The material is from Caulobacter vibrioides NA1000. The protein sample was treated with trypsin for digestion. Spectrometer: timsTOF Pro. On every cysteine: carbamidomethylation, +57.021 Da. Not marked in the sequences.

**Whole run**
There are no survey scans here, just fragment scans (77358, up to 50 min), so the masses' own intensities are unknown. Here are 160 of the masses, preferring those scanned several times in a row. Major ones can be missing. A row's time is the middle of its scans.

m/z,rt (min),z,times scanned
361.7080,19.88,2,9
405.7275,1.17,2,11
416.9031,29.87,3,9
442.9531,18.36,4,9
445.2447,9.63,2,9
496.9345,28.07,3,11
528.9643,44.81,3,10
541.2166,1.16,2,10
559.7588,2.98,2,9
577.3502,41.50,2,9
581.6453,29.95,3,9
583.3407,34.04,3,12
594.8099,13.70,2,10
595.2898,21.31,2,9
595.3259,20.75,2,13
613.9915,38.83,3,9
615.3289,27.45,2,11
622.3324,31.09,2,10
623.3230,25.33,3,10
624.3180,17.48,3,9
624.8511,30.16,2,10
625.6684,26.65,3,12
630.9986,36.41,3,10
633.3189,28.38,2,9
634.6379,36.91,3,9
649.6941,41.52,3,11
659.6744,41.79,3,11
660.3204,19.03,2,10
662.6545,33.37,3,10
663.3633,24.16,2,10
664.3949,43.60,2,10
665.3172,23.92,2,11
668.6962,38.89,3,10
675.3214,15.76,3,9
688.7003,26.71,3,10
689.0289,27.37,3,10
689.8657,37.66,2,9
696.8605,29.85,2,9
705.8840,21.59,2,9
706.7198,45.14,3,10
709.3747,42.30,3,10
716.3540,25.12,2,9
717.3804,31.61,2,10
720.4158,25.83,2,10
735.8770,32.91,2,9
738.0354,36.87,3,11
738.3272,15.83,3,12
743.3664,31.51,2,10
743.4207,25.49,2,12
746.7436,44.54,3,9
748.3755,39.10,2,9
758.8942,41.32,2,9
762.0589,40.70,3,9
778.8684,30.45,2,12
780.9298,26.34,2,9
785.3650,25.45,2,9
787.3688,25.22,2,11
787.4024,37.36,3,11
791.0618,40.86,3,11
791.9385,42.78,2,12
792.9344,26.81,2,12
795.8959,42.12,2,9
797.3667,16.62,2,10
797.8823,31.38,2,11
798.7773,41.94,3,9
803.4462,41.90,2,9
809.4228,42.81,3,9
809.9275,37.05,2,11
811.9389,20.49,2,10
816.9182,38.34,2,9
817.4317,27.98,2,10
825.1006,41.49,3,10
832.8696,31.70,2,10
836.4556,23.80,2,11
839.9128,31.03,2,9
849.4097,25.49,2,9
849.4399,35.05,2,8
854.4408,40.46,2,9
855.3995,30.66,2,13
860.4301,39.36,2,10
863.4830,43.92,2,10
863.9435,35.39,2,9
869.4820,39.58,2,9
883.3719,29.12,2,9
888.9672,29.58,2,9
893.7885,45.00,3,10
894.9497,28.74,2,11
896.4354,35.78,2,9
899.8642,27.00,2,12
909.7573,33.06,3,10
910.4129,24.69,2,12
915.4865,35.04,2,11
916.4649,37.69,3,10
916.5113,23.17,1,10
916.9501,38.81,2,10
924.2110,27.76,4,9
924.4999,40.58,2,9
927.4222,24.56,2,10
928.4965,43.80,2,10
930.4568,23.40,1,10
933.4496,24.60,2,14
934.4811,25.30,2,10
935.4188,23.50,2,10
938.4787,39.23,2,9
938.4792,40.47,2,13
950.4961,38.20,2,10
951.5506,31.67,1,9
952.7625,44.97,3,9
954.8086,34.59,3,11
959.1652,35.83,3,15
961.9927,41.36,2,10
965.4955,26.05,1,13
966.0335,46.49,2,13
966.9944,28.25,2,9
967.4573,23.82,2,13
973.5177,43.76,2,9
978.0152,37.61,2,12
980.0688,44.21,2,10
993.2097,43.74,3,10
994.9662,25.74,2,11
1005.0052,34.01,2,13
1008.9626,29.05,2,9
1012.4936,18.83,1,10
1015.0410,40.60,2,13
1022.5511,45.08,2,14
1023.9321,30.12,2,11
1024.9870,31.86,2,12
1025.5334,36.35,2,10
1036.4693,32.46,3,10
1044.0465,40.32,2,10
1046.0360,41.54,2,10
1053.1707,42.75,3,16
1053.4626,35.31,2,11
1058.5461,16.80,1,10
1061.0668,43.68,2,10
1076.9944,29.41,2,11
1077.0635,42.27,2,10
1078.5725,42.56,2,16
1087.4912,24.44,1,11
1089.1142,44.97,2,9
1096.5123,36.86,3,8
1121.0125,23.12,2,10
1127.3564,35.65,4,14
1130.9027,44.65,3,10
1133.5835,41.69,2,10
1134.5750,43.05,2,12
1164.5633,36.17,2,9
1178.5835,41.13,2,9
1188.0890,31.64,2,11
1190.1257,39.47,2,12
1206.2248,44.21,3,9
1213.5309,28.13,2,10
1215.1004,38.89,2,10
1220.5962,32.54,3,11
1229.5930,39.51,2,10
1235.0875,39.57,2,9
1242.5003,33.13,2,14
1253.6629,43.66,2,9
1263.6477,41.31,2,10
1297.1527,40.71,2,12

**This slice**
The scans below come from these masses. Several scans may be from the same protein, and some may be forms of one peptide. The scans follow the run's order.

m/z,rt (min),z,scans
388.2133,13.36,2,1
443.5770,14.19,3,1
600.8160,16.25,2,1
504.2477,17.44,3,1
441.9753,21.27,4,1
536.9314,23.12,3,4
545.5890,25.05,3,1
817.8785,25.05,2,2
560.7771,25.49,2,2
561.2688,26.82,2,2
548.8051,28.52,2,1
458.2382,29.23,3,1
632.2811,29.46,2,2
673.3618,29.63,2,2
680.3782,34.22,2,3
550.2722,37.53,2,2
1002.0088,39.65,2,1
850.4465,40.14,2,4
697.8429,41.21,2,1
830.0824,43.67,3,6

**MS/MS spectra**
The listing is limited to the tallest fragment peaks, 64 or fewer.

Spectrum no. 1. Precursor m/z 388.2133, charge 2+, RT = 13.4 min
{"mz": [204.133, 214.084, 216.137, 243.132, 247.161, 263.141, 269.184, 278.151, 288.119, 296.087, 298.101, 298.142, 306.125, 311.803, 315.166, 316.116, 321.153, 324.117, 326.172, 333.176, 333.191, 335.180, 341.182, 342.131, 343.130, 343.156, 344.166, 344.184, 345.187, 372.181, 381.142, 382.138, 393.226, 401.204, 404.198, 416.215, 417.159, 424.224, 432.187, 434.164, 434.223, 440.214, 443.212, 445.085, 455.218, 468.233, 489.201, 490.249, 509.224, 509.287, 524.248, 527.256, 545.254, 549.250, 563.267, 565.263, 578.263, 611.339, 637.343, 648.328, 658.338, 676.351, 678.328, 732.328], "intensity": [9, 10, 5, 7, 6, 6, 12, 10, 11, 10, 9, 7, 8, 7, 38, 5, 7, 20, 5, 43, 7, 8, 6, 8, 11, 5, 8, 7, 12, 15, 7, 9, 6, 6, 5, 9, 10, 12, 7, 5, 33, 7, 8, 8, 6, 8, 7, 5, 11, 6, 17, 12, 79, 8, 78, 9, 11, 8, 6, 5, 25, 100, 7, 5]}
What each peak is: 204.133 -> y2, 243.132 -> int(LE), 288.119 -> int(TEG), 315.166 -> y3-H2O, 326.172 -> int(LET-H2O), 333.176 -> y3, 344.184 -> int(LET), 416.215 -> y4-H2O, 417.159 -> int(ETEG), 434.223 -> y4, 545.254 -> y5-H2O, 563.267 -> y5, 658.338 -> y6-H2O, 676.351 -> y6
Putative peptide: VLETEGK
Confidence: 99%
From: Isoleucine--tRNA ligase (ileS, Q9AAA5)

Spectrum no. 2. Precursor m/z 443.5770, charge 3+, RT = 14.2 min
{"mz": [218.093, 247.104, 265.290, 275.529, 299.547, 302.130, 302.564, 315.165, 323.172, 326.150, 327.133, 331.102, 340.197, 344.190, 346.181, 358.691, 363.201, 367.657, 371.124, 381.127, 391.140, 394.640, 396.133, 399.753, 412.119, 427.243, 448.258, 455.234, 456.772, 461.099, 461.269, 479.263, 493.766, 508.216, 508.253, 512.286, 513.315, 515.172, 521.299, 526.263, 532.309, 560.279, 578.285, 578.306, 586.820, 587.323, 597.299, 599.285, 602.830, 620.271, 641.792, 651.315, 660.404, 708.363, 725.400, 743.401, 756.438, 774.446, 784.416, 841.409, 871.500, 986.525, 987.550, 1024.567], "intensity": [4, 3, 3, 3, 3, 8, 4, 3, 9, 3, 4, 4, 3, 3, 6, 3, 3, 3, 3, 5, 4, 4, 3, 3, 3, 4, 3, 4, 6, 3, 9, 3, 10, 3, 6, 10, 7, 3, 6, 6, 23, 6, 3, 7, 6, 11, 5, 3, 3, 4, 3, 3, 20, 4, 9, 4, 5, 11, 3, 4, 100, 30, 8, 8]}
What each peak is: 315.165 -> int(EGK), 340.197 -> int(PNK), 461.269 -> y4, 493.766 -> y9^2, 532.309 -> y5, 578.306 -> y11-NH3^2, 586.820 -> y11^2, 597.299 -> int(PNKAEG), 651.315 -> b7-H2O, 660.404 -> y6, 756.438 -> y7-H2O, 774.446 -> y7, 871.500 -> y8, 986.525 -> y9
Putative peptide: GVSVDPNKAEGKK
Confidence: 99%
From: Isoleucine--tRNA ligase (ileS, Q9AAA5)

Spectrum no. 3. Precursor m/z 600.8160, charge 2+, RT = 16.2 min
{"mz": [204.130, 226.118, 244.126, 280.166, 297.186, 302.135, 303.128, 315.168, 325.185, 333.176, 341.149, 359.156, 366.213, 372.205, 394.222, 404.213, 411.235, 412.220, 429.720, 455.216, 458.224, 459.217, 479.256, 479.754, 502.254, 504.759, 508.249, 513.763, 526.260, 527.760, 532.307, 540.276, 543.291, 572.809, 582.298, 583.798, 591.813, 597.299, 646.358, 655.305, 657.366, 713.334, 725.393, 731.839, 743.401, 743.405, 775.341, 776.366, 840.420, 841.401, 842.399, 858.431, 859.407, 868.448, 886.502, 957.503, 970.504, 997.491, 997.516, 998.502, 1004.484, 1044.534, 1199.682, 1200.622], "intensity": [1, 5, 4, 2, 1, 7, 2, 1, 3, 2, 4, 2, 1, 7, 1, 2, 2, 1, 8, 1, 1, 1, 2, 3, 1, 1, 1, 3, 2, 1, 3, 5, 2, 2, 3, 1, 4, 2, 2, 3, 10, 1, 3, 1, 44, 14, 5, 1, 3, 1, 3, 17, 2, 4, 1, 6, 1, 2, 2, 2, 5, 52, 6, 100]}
Against scan 2, the neutral mass is about 128.09 Da lighter. Moved by the same mass: that scan's y4 to 333.176 (y3 here), y5 to 404.213 (y4 here), y6 to 532.307 (y5 here), y7 to 646.358 (y6 here), y8 to 743.405 (y7 here).
What each peak is: 204.130 -> y2, 226.118 -> b3-H2O, 244.126 -> b3, 302.135 -> int(SVD), 315.168 -> y3-H2O, 325.185 -> b4-H2O, 333.176 -> y3, 372.205 -> y7^2, 404.213 -> y4, 411.235 -> int(PNKA), 429.720 -> y8^2, 458.224 -> b5, 479.256 -> y9^2, 513.763 -> y10-H2O^2, 527.760 -> b11^2, 532.307 -> y5, 540.276 -> int(PNKAE), 591.813 -> precursor-H2O^2, 597.299 -> int(PNKAEG), 646.358 -> y6, 725.393 -> y7-H2O, 743.405 -> y7, 840.420 -> y8-H2O, 841.401 -> y8-NH3, 858.431 -> y8, 868.448 -> b9, 957.503 -> y9, 997.491 -> b10, 998.502 -> b10+i, 1044.534 -> y10, 1200.622 -> precursor
Putative peptide: GVSVDPNKAEGK
Confidence: 99%
From: Isoleucine--tRNA ligase (ileS, Q9AAA5)

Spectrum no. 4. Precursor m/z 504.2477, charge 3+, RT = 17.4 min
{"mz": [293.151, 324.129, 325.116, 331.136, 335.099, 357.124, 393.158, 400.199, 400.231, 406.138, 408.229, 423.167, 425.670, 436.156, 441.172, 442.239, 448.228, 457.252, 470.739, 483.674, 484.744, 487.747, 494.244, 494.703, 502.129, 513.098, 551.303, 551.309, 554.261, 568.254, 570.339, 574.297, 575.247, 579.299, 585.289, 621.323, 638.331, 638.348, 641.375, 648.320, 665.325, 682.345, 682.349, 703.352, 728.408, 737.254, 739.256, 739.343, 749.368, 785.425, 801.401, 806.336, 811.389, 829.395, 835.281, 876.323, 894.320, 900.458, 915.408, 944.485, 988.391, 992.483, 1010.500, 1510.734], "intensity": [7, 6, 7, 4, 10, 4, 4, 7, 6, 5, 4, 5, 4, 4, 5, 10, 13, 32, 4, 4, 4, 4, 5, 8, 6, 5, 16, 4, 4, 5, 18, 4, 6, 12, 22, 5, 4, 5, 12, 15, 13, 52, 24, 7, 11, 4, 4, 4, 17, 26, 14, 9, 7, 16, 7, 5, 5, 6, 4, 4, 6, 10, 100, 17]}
What each peak is: 293.151 -> y4^2, 442.239 -> b4, 448.228 -> y3, 551.303 -> a5, 568.254 -> y4-NH3, 579.299 -> b5, 585.289 -> y4, 648.320 -> b6-H2O, 665.325 -> y5-NH3, 682.345 -> y5, 801.401 -> a7, 811.389 -> b7-H2O, 829.395 -> b7, 915.408 -> y7-NH3, 1510.734 -> precursor
Putative peptide: GRVEHSYPHSWR
Confidence: 90%
From: Isoleucine--tRNA ligase (ileS, Q9AAA5)

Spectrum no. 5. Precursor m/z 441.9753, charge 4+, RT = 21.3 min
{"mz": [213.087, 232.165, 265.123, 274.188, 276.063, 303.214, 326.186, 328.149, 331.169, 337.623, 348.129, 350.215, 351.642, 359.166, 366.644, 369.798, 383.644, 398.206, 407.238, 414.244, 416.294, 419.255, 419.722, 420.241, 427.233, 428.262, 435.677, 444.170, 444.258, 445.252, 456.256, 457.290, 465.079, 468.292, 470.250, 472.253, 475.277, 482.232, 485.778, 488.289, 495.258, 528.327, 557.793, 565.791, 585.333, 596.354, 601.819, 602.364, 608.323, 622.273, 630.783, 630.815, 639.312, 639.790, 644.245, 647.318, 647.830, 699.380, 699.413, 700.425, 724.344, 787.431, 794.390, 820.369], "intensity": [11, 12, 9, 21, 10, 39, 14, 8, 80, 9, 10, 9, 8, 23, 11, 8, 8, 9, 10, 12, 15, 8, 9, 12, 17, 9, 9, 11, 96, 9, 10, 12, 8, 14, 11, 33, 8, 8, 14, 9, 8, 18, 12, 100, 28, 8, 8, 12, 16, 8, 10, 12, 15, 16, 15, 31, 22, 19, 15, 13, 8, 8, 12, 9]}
What each peak is: 213.087 -> int(PD), 276.063 -> int(CD), 303.214 -> y2, 331.169 -> a3, 350.215 -> y6^2, 359.166 -> b3, 416.294 -> y3, 419.255 -> y7-H2O^2, 428.262 -> y7^2, 444.258 -> a4, 472.253 -> b4, 485.778 -> y8^2, 565.791 -> y9^2, 585.333 -> y5-NH3, 602.364 -> y5, 630.783 -> b10-H2O^2, 639.790 -> b10^2, 647.318 -> y10^2, 699.413 -> y6
Putative peptide: RDSLYCDRPDALKR
Confidence: 99%
From: Isoleucine--tRNA ligase (ileS, Q9AAA5)

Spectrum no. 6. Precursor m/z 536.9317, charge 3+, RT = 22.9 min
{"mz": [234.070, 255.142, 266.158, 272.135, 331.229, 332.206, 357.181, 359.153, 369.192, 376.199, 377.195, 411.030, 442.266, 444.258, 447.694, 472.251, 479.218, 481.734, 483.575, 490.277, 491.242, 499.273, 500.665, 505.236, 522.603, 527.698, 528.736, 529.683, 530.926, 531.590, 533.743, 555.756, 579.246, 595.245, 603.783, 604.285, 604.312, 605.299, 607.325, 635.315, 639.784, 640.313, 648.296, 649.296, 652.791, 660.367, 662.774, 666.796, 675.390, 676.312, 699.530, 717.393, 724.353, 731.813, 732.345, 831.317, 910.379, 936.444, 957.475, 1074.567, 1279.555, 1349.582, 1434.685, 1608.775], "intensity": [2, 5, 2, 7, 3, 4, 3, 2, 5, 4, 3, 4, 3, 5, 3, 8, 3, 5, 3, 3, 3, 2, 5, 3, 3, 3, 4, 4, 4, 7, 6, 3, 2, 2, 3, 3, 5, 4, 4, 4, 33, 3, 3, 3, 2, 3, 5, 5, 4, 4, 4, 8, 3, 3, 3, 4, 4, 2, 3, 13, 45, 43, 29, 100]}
What each peak is: 272.135 -> b2, 331.229 -> y3, 444.258 -> a4, 472.251 -> b4, 479.218 -> y8-NH3^2, 530.926 -> precursor-H2O^3, 533.743 -> b8^2, 635.315 -> b5, 639.784 -> b10^2, 666.796 -> b11-NH3^2, 910.379 -> b7, 1349.582 -> b11, 1434.685 -> y12-H2O, 1608.775 -> precursor
Putative peptide: RDSLYCDRPDALK
Confidence: 99%
From: Isoleucine--tRNA ligase (ileS, Q9AAA5)

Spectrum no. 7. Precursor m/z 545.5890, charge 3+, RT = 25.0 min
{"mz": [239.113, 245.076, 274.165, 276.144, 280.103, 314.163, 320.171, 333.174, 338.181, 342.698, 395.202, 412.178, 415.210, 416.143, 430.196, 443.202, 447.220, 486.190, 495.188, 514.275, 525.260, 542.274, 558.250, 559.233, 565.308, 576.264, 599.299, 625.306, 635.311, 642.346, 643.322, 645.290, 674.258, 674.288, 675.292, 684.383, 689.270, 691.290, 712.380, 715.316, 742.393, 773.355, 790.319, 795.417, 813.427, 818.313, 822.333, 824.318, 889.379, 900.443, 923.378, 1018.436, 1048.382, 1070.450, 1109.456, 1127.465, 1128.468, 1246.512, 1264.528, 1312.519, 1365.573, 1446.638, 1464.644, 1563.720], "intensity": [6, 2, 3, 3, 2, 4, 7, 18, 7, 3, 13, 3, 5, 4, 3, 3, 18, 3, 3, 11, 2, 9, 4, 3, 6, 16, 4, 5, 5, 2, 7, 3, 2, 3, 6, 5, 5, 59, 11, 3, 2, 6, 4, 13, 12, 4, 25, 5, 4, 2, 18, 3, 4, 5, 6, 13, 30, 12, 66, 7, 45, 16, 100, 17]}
What each peak is: 239.113 -> int(TH), 245.076 -> int(DE), 320.171 -> int(VTH-H2O), 333.174 -> y3, 338.181 -> int(VTH), 395.202 -> int(VTHG), 416.143 -> int(DENG), 430.196 -> y4-NH3, 443.202 -> int(THGF), 447.220 -> y4, 495.188 -> int(FTMD), 558.250 -> y5-H2O, 559.233 -> y5-NH3, 565.308 -> b6, 576.264 -> y5, 674.258 -> y6-NH3, 674.288 -> y12-H2O^2, 684.383 -> a7, 691.290 -> y6, 712.380 -> b7, 773.355 -> y14-H2O^2, 795.417 -> b8-H2O, 813.427 -> b8, 822.333 -> y7, 923.378 -> y8, 1070.450 -> y9, 1109.456 -> y10-H2O, 1127.465 -> y10, 1246.512 -> y11-H2O, 1264.528 -> y11, 1365.573 -> y12, 1446.638 -> y13-H2O, 1464.644 -> y13, 1563.720 -> y14
Putative peptide: AVVTHGFTMDENGEK
Confidence: 99%
From: Isoleucine--tRNA ligase (ileS, Q9AAA5)

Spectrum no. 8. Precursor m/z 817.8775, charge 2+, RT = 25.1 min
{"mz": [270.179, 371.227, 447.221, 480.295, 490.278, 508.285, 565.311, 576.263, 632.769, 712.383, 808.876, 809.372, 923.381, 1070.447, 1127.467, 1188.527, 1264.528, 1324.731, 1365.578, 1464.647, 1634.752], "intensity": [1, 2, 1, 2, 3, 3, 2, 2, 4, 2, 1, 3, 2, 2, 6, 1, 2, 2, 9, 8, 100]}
The same neutral mass as scan 7, in a different charge state and at about the same time. Recurring here: that scan's y4, y5, y8, y9, y10, y11, y12 and y13.
What each peak is: 270.179 -> b3, 371.227 -> b4, 447.221 -> y4, 480.295 -> a5, 490.278 -> b5-H2O, 508.285 -> b5, 565.311 -> b6, 576.263 -> y5, 632.769 -> y11^2, 712.383 -> b7, 808.876 -> precursor-H2O^2, 809.372 -> precursor-NH3^2, 923.381 -> y8, 1070.447 -> y9, 1127.467 -> y10, 1188.527 -> b11, 1264.528 -> y11, 1365.578 -> y12, 1464.647 -> y13, 1634.752 -> precursor
Putative peptide: AVVTHGFTMDENGEK
Confidence: 99%
From: Isoleucine--tRNA ligase (ileS, Q9AAA5)

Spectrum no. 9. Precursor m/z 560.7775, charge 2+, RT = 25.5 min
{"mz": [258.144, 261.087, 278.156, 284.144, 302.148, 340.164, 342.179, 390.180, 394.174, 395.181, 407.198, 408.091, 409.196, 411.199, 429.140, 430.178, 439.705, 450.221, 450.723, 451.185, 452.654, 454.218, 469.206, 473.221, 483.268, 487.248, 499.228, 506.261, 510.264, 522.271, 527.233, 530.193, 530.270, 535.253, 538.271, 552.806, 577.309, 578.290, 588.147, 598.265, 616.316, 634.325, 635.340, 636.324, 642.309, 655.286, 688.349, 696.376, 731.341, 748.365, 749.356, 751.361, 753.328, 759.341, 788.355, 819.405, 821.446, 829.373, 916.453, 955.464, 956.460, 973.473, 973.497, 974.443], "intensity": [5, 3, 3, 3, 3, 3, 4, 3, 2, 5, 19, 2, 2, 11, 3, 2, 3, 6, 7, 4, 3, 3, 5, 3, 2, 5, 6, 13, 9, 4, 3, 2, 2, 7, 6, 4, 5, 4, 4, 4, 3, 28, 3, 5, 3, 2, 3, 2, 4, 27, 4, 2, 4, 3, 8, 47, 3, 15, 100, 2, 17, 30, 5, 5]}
What each peak is: 258.144 -> y2-H2O, 284.144 -> b3-H2O, 302.148 -> b3, 340.164 -> int(GPAN), 342.179 -> int(NGAV), 407.198 -> y3, 411.199 -> int(PANGA), 450.221 -> y9-NH3^2, 450.723 -> y9-NH3^2+i, 487.248 -> y10^2, 506.261 -> y4, 527.233 -> b6-NH3, 577.309 -> y5, 598.265 -> b7-NH3, 616.316 -> y6-H2O, 634.325 -> y6, 731.341 -> y7-NH3, 748.365 -> y7, 819.405 -> y8, 916.453 -> y9, 955.464 -> y10-H2O, 956.460 -> y10-NH3, 973.473 -> y10, 974.443 -> b10
Putative peptide: FGPANGAVMEK
Confidence: 99%
From: Isoleucine--tRNA ligase (ileS, Q9AAA5)

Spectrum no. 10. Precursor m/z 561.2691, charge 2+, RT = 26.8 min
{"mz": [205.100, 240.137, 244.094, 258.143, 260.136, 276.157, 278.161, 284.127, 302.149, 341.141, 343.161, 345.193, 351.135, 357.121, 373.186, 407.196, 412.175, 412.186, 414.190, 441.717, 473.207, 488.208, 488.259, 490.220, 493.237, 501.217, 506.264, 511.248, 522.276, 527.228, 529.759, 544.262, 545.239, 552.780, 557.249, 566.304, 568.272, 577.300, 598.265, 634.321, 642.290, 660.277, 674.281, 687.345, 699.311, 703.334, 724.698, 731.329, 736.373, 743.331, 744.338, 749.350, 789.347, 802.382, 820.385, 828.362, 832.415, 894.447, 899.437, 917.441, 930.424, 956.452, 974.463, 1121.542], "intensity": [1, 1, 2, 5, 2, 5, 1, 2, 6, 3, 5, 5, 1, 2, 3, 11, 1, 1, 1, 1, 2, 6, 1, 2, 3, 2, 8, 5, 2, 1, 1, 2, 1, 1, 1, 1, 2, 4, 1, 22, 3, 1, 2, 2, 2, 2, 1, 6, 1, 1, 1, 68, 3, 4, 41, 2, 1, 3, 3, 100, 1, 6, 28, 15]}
Relative to scan 9, this peptide measures about 0.98 Da heavier. Shared peaks include scan 9's b3, y3, y4, y5 and y6. Moved by the same mass: scan 9's y7 to 749.350, y8 to 820.385, y9 to 917.441, y10 to 974.463.
What each peak is: 205.100 -> b2, 244.094 -> int(AN[Deamidated]G), 258.143 -> y2-H2O, 276.157 -> y2, 302.149 -> b3, 343.161 -> int(N[Deamidated]GAV), 345.193 -> a4, 373.186 -> b4, 407.196 -> y3, 412.186 -> int(PAN[Deamidated]GA), 488.208 -> b5, 488.259 -> y4-H2O, 506.264 -> y4, 511.248 -> int(PAN[Deamidated]GAV), 527.228 -> b6-H2O, 545.239 -> b6, 577.300 -> y5, 598.265 -> b7-H2O, 634.321 -> y6, 749.350 -> y7, 802.382 -> y8-H2O, 820.385 -> y8, 828.362 -> b9-H2O, 899.437 -> y9-H2O, 917.441 -> y9, 956.452 -> y10-H2O, 974.463 -> y10
Putative peptide: FGPAN[Deamidated]GAVMEK
Confidence: 99%
From: Isoleucine--tRNA ligase (ileS, Q9AAA5)

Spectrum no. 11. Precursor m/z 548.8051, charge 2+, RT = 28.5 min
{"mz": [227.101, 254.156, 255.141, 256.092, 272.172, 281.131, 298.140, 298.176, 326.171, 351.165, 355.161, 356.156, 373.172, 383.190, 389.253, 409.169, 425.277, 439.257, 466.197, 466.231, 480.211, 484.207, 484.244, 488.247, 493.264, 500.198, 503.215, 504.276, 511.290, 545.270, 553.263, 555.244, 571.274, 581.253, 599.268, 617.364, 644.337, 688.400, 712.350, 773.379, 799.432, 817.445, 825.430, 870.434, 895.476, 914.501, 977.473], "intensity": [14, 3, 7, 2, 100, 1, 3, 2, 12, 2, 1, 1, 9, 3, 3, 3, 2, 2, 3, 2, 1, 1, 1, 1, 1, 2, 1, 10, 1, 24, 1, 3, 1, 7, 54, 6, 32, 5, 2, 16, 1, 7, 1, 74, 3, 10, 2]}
What each peak is: 227.101 -> int(PE), 272.172 -> y2, 326.171 -> int(PEV), 373.172 -> int(VGTD), 383.190 -> int(PEVG), 439.257 -> int(LPEV), 484.244 -> int(PEVGT), 488.247 -> y4, 545.270 -> y5, 599.268 -> int(PEVGTD), 644.337 -> y6, 773.379 -> y7, 825.430 -> b8, 870.434 -> y8
Putative peptide: ILPEVGTDPR
Confidence: 99%
From: Isoleucine--tRNA ligase (ileS, Q9AAA5)

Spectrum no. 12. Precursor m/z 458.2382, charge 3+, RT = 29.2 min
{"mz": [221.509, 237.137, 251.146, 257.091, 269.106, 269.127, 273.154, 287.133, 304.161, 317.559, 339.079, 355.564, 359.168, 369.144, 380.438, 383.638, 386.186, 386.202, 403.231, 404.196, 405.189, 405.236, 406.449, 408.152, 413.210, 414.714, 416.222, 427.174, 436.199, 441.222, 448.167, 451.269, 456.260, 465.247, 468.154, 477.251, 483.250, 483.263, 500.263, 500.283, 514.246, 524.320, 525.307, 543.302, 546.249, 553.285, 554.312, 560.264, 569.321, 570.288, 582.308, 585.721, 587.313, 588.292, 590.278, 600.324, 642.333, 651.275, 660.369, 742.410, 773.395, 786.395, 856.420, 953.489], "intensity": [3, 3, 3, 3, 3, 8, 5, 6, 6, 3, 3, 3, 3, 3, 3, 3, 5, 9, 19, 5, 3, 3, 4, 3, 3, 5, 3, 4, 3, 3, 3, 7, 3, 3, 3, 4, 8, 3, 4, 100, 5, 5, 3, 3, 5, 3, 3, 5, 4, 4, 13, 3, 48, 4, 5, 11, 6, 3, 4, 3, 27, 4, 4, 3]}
What each peak is: 273.154 -> b3, 287.133 -> y2-NH3, 304.161 -> y2, 386.202 -> y3-NH3, 403.231 -> y3, 451.269 -> b5-H2O, 456.260 -> int(KPVM), 483.250 -> y4-NH3, 500.283 -> y4, 514.246 -> int(PVMW), 570.288 -> y5-NH3, 582.308 -> b6-H2O, 587.313 -> y5, 600.324 -> b6, 773.395 -> y6, 786.395 -> b7
Putative peptide: GSKPVMWSPVER
Confidence: 99%
From: Isoleucine--tRNA ligase (ileS, Q9AAA5)

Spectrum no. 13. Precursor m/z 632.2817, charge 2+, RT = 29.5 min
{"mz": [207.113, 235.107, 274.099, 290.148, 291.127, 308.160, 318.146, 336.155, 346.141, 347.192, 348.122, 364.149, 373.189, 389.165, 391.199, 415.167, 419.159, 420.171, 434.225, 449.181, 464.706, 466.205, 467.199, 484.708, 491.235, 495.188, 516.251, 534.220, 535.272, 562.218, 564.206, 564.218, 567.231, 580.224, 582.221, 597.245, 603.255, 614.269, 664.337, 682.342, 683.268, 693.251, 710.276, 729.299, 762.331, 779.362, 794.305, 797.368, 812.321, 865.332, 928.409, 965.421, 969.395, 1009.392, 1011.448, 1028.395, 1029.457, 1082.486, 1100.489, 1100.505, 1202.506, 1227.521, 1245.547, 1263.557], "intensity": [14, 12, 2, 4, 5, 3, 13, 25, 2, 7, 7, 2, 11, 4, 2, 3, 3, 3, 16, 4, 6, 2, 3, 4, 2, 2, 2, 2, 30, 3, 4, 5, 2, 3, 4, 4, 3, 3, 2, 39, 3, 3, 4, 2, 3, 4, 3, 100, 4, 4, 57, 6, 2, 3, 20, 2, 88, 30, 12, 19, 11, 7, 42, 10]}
What each peak is: 207.113 -> a2, 235.107 -> b2, 308.160 -> a3, 318.146 -> b3-H2O, 336.155 -> b3, 346.141 -> int(DFT-H2O), 347.192 -> y3, 348.122 -> int(TMD), 364.149 -> int(DFT), 389.165 -> int(TSEA), 419.159 -> int(ATMD), 434.225 -> y4, 449.181 -> b4-H2O, 464.706 -> y8^2, 467.199 -> b4, 495.188 -> int(TMDF), 535.272 -> y5, 564.218 -> b5-H2O, 582.221 -> b5, 664.337 -> y6-H2O, 682.342 -> y6, 729.299 -> b6, 779.362 -> y7-H2O, 797.368 -> y7, 812.321 -> b7-H2O, 928.409 -> y8, 1011.448 -> y9-H2O, 1028.395 -> b9-H2O, 1029.457 -> y9, 1082.486 -> y10-H2O, 1100.489 -> y10, 1263.557 -> precursor
Putative peptide: YATMDFTSEAK
Confidence: 99%
From: Isoleucine--tRNA ligase (ileS, Q9AAA5)

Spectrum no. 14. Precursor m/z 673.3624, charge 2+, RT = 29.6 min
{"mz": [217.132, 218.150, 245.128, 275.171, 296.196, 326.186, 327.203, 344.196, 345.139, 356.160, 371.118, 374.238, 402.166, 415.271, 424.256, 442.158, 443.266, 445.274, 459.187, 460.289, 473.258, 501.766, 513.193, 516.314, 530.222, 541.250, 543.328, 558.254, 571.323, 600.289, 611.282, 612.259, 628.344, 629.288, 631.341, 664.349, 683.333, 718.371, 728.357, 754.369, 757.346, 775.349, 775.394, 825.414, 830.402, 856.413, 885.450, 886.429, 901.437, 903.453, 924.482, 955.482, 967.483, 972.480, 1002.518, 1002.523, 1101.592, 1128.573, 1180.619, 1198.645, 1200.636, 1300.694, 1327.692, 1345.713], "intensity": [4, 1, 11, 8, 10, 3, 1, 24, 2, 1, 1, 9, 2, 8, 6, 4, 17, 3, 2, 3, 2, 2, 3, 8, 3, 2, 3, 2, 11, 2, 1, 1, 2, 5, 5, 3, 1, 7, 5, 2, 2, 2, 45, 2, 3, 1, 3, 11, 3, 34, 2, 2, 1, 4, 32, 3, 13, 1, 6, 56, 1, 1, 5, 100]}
What each peak is: 217.132 -> a2, 218.150 -> y2, 245.128 -> b2, 275.171 -> y3, 296.196 -> int(PVV), 326.186 -> b3-H2O, 327.203 -> int(VVQ), 344.196 -> b3, 345.139 -> int(SDAA), 374.238 -> y4, 415.271 -> a4, 424.256 -> int(PVVQ), 443.266 -> b4, 445.274 -> y5, 501.766 -> y11^2, 516.314 -> y6, 543.328 -> a5, 571.323 -> b5, 628.344 -> b6, 631.341 -> y7, 664.349 -> precursor-H2O^2, 718.371 -> y8, 775.394 -> y9, 830.402 -> b8, 885.450 -> y10-H2O, 886.429 -> y10-NH3, 901.437 -> b9, 903.453 -> y10, 972.480 -> b10, 1002.523 -> y11, 1101.592 -> y12, 1128.573 -> b12, 1180.619 -> y13-H2O, 1198.645 -> y13, 1345.713 -> precursor
Putative peptide: FPVVQGSDAAVGAK
Confidence: 99%
From: Isoleucine--tRNA ligase (ileS, Q9AAA5)

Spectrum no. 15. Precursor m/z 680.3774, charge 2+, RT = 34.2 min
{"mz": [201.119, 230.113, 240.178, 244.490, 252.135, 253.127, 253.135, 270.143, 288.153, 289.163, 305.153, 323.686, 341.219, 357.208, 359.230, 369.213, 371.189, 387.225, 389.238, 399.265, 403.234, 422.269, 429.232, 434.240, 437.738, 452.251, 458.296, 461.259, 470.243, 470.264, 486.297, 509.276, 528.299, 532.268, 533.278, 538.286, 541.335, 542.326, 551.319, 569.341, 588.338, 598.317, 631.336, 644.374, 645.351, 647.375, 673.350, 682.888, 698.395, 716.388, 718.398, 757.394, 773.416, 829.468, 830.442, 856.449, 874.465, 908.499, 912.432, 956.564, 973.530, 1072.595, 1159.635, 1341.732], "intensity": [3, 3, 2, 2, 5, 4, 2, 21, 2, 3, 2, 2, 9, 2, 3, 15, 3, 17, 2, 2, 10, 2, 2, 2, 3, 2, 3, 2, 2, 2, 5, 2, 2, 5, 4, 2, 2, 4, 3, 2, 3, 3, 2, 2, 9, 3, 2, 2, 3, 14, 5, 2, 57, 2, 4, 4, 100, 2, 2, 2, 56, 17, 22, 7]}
What each peak is: 230.113 -> int(TGA), 270.143 -> b3-H2O, 288.153 -> b3, 359.230 -> a4, 369.213 -> b4-H2O, 387.225 -> b4, 403.234 -> y3, 437.738 -> y8^2, 458.296 -> a5, 486.297 -> b5, 528.299 -> y10-NH3^2, 532.268 -> y4, 644.374 -> b7, 645.351 -> y5, 698.395 -> y6-H2O, 716.388 -> y6, 773.416 -> y7, 856.449 -> y8-H2O, 874.465 -> y8, 973.530 -> y9, 1072.595 -> y10, 1159.635 -> y11
Putative peptide: VTSVVTGALEVER
Confidence: 99%
From: Isoleucine--tRNA ligase (ileS, Q9AAA5)

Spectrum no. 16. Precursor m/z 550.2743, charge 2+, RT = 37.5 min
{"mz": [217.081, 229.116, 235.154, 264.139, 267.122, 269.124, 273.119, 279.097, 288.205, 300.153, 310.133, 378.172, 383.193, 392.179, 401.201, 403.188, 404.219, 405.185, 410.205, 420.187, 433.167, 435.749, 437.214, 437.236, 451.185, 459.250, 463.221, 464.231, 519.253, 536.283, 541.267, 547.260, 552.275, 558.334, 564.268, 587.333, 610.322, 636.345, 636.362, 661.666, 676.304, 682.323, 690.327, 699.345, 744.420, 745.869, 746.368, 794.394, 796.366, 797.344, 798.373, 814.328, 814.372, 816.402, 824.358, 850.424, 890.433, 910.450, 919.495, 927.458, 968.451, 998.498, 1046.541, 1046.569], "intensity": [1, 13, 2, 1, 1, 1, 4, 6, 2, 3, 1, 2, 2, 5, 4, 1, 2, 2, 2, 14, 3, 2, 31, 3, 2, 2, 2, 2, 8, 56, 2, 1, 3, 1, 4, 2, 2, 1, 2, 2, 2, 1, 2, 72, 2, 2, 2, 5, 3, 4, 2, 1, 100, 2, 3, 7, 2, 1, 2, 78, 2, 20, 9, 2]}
What each peak is: 229.116 -> int(LD), 273.119 -> y2-NH3, 279.097 -> int(DY), 300.153 -> int(ALD), 383.193 -> b4-H2O, 392.179 -> int(LDY), 401.201 -> b4, 410.205 -> int(YVF), 420.187 -> y3-NH3, 437.214 -> y3, 463.221 -> int(ALDY), 464.231 -> y7^2, 519.253 -> y4-NH3, 536.283 -> y4, 541.267 -> precursor-H2O^2, 564.268 -> b5, 682.323 -> y5-NH3, 699.345 -> y5, 796.366 -> y6-H2O, 797.344 -> y6-NH3, 814.372 -> y6, 927.458 -> y7, 998.498 -> y8
Putative peptide: TALDYVFDR
Confidence: 99%
From: Isoleucine--tRNA ligase (ileS, Q9AAA5)

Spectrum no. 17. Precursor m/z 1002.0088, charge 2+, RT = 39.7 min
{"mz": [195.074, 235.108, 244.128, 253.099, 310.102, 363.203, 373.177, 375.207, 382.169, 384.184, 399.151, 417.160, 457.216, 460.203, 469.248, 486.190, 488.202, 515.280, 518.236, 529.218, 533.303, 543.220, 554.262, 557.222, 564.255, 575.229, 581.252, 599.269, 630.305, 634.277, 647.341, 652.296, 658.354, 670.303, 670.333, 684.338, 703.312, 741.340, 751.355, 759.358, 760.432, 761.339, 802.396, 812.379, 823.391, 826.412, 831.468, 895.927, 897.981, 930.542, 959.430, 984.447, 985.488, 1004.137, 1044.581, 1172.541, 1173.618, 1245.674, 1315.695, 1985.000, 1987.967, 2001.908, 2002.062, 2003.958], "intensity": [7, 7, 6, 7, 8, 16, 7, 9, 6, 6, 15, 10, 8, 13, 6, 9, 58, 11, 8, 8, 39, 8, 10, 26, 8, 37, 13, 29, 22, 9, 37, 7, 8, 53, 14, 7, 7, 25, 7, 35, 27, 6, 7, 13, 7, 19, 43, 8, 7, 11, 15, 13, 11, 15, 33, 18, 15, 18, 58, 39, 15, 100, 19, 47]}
What each peak is: 244.128 -> int(TAA), 363.203 -> y3, 399.151 -> b4-H2O, 417.160 -> b4, 460.203 -> a5, 488.202 -> b5, 533.303 -> y5, 557.222 -> b6-H2O, 575.229 -> b6, 647.341 -> y6, 658.354 -> y13^2, 670.303 -> b7-H2O, 741.340 -> b8-H2O, 759.358 -> b8, 760.432 -> y7, 812.379 -> b9-H2O, 831.468 -> y8, 930.542 -> y9, 959.430 -> b10, 1044.581 -> y10, 1172.541 -> b12, 1173.618 -> y11, 1315.695 -> y13
Putative peptide: DETAASLAAENVALNGLTSR
Confidence: 99%
From: Methyltransferase (CCNA_02199, A0A0H3C9T1)

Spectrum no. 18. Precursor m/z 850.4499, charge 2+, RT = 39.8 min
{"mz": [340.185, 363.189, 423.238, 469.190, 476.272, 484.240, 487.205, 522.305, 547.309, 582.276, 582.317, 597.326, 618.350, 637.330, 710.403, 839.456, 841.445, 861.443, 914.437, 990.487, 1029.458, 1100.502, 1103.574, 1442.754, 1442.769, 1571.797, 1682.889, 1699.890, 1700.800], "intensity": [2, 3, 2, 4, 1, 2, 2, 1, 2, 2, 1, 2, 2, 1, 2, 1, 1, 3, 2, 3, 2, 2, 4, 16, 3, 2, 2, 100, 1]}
What each peak is: 340.185 -> int(PEI), 363.189 -> y3, 476.272 -> y4, 484.240 -> b4, 547.309 -> y5, 582.317 -> int(PEILE), 597.326 -> b5, 618.350 -> y6, 710.403 -> b6, 839.456 -> b7, 841.445 -> precursor-H2O^2, 861.443 -> y8, 990.487 -> y9, 1103.574 -> y10, 1442.754 -> y13, 1571.797 -> y14, 1699.890 -> precursor
Putative peptide: KEPEILEGWAALSEK
Confidence: 99%
From: Isoleucine--tRNA ligase (ileS, Q9AAA5)

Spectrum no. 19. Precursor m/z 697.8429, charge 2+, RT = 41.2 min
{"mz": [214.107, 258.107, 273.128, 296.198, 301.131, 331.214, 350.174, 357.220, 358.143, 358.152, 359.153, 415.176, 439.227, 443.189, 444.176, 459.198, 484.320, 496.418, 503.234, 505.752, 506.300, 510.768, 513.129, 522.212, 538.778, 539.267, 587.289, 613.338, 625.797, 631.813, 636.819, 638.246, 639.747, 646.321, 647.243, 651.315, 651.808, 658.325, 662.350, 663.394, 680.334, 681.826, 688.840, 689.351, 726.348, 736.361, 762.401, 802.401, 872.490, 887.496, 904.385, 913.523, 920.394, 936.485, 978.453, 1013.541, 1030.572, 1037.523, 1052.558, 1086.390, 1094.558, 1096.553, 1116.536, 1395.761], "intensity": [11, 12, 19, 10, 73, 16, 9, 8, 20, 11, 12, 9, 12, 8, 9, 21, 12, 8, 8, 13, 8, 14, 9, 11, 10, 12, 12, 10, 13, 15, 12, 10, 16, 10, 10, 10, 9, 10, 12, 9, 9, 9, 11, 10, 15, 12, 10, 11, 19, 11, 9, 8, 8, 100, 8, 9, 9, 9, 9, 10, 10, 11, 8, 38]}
What each peak is: 301.131 -> b2, 358.152 -> b3, 459.198 -> b4, 538.778 -> y10-H2O^2, 539.267 -> y10-NH3^2, 631.813 -> y11-H2O^2, 651.315 -> b6-H2O, 662.350 -> y6-CH4SO, 688.840 -> precursor-H2O^2, 726.348 -> y6, 872.490 -> y8-CH4SO, 936.485 -> y8, 1037.523 -> y9, 1094.558 -> y10, 1116.536 -> b10-NH3
Putative peptide: NWGTPLAM[Oxidation]FVDK
Confidence: 90%
From: Isoleucine--tRNA ligase (ileS, Q9AAA5)

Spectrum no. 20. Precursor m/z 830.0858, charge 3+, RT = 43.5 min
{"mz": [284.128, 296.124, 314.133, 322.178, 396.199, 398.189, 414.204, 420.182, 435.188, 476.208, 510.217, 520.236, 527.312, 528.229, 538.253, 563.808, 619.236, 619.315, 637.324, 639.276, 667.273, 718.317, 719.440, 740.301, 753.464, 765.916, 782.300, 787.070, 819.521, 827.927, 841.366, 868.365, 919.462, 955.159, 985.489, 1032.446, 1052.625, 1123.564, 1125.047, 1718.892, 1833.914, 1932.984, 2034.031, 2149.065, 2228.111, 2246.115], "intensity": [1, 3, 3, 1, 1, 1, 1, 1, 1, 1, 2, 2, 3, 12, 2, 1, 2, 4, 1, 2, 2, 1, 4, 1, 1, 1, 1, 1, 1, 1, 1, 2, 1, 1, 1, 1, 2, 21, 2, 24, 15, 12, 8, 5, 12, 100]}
What each peak is: 296.124 -> int(PDT-H2O), 314.133 -> int(PDT), 322.178 -> b3-H2O, 528.229 -> int(PDTVD), 538.253 -> b5-H2O, 637.324 -> b6-H2O, 667.273 -> int(PDGAYY), 719.440 -> y7, 787.070 -> y22^3, 1052.625 -> y10, 1123.564 -> y21^2, 1718.892 -> y16, 1833.914 -> y17, 1932.984 -> y18, 2034.031 -> y19, 2149.065 -> y20, 2228.111 -> y21-H2O, 2246.115 -> y21
Putative peptide: EIPDTVDPDGAYYPHVALFAGLK
Confidence: 90%
From: Isoleucine--tRNA ligase (ileS, Q9AAA5)

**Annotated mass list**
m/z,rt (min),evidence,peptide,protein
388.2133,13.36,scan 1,VLETEGK,ileS
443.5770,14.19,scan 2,GVSVDPNKAEGKK,ileS
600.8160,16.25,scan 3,GVSVDPNKAEGK,ileS
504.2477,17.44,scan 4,GRVEHSYPHSWR,ileS
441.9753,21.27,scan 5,RDSLYCDRPDALKR,ileS
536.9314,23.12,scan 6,RDSLYCDRPDALK,ileS
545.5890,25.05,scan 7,AVVTHGFTMDENGEK,ileS
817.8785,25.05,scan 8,AVVTHGFTMDENGEK,ileS
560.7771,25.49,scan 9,FGPANGAVMEK,ileS
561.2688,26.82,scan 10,FGPAN[Deamidated]GAVMEK,ileS
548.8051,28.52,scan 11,ILPEVGTDPR,ileS
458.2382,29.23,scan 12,GSKPVMWSPVER,ileS
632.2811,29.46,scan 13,YATMDFTSEAK,ileS
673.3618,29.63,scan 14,FPVVQGSDAAVGAK,ileS
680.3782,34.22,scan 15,VTSVVTGALEVER,ileS
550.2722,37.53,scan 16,TALDYVFDR,ileS
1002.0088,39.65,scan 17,DETAASLAAENVALNGLTSR,Methyltransferase (A0A0H3C9T1)
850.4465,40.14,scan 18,KEPEILEGWAALSEK,ileS
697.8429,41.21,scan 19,NWGTPLAM[Oxidation]FVDK,ileS
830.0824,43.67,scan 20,EIPDTVDPDGAYYPHVALFAGLK,ileS

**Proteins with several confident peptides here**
- Scans 1, 2, 3, 4, 5, 6, 7, 8, 9, 10, 11, 12, 13, 14, 15, 16, 18, 19 and 20: 17 peptides of Isoleucine--tRNA ligase (ileS, Q9AAA5). These scans cover residues 31-45, 169-179, 196-207, 229-242, 376-405, 410-420, 431-442, 510-521, 628-642, 772-785, 790-798, 852-864, 921-933 and 940-949 of its 969 residues.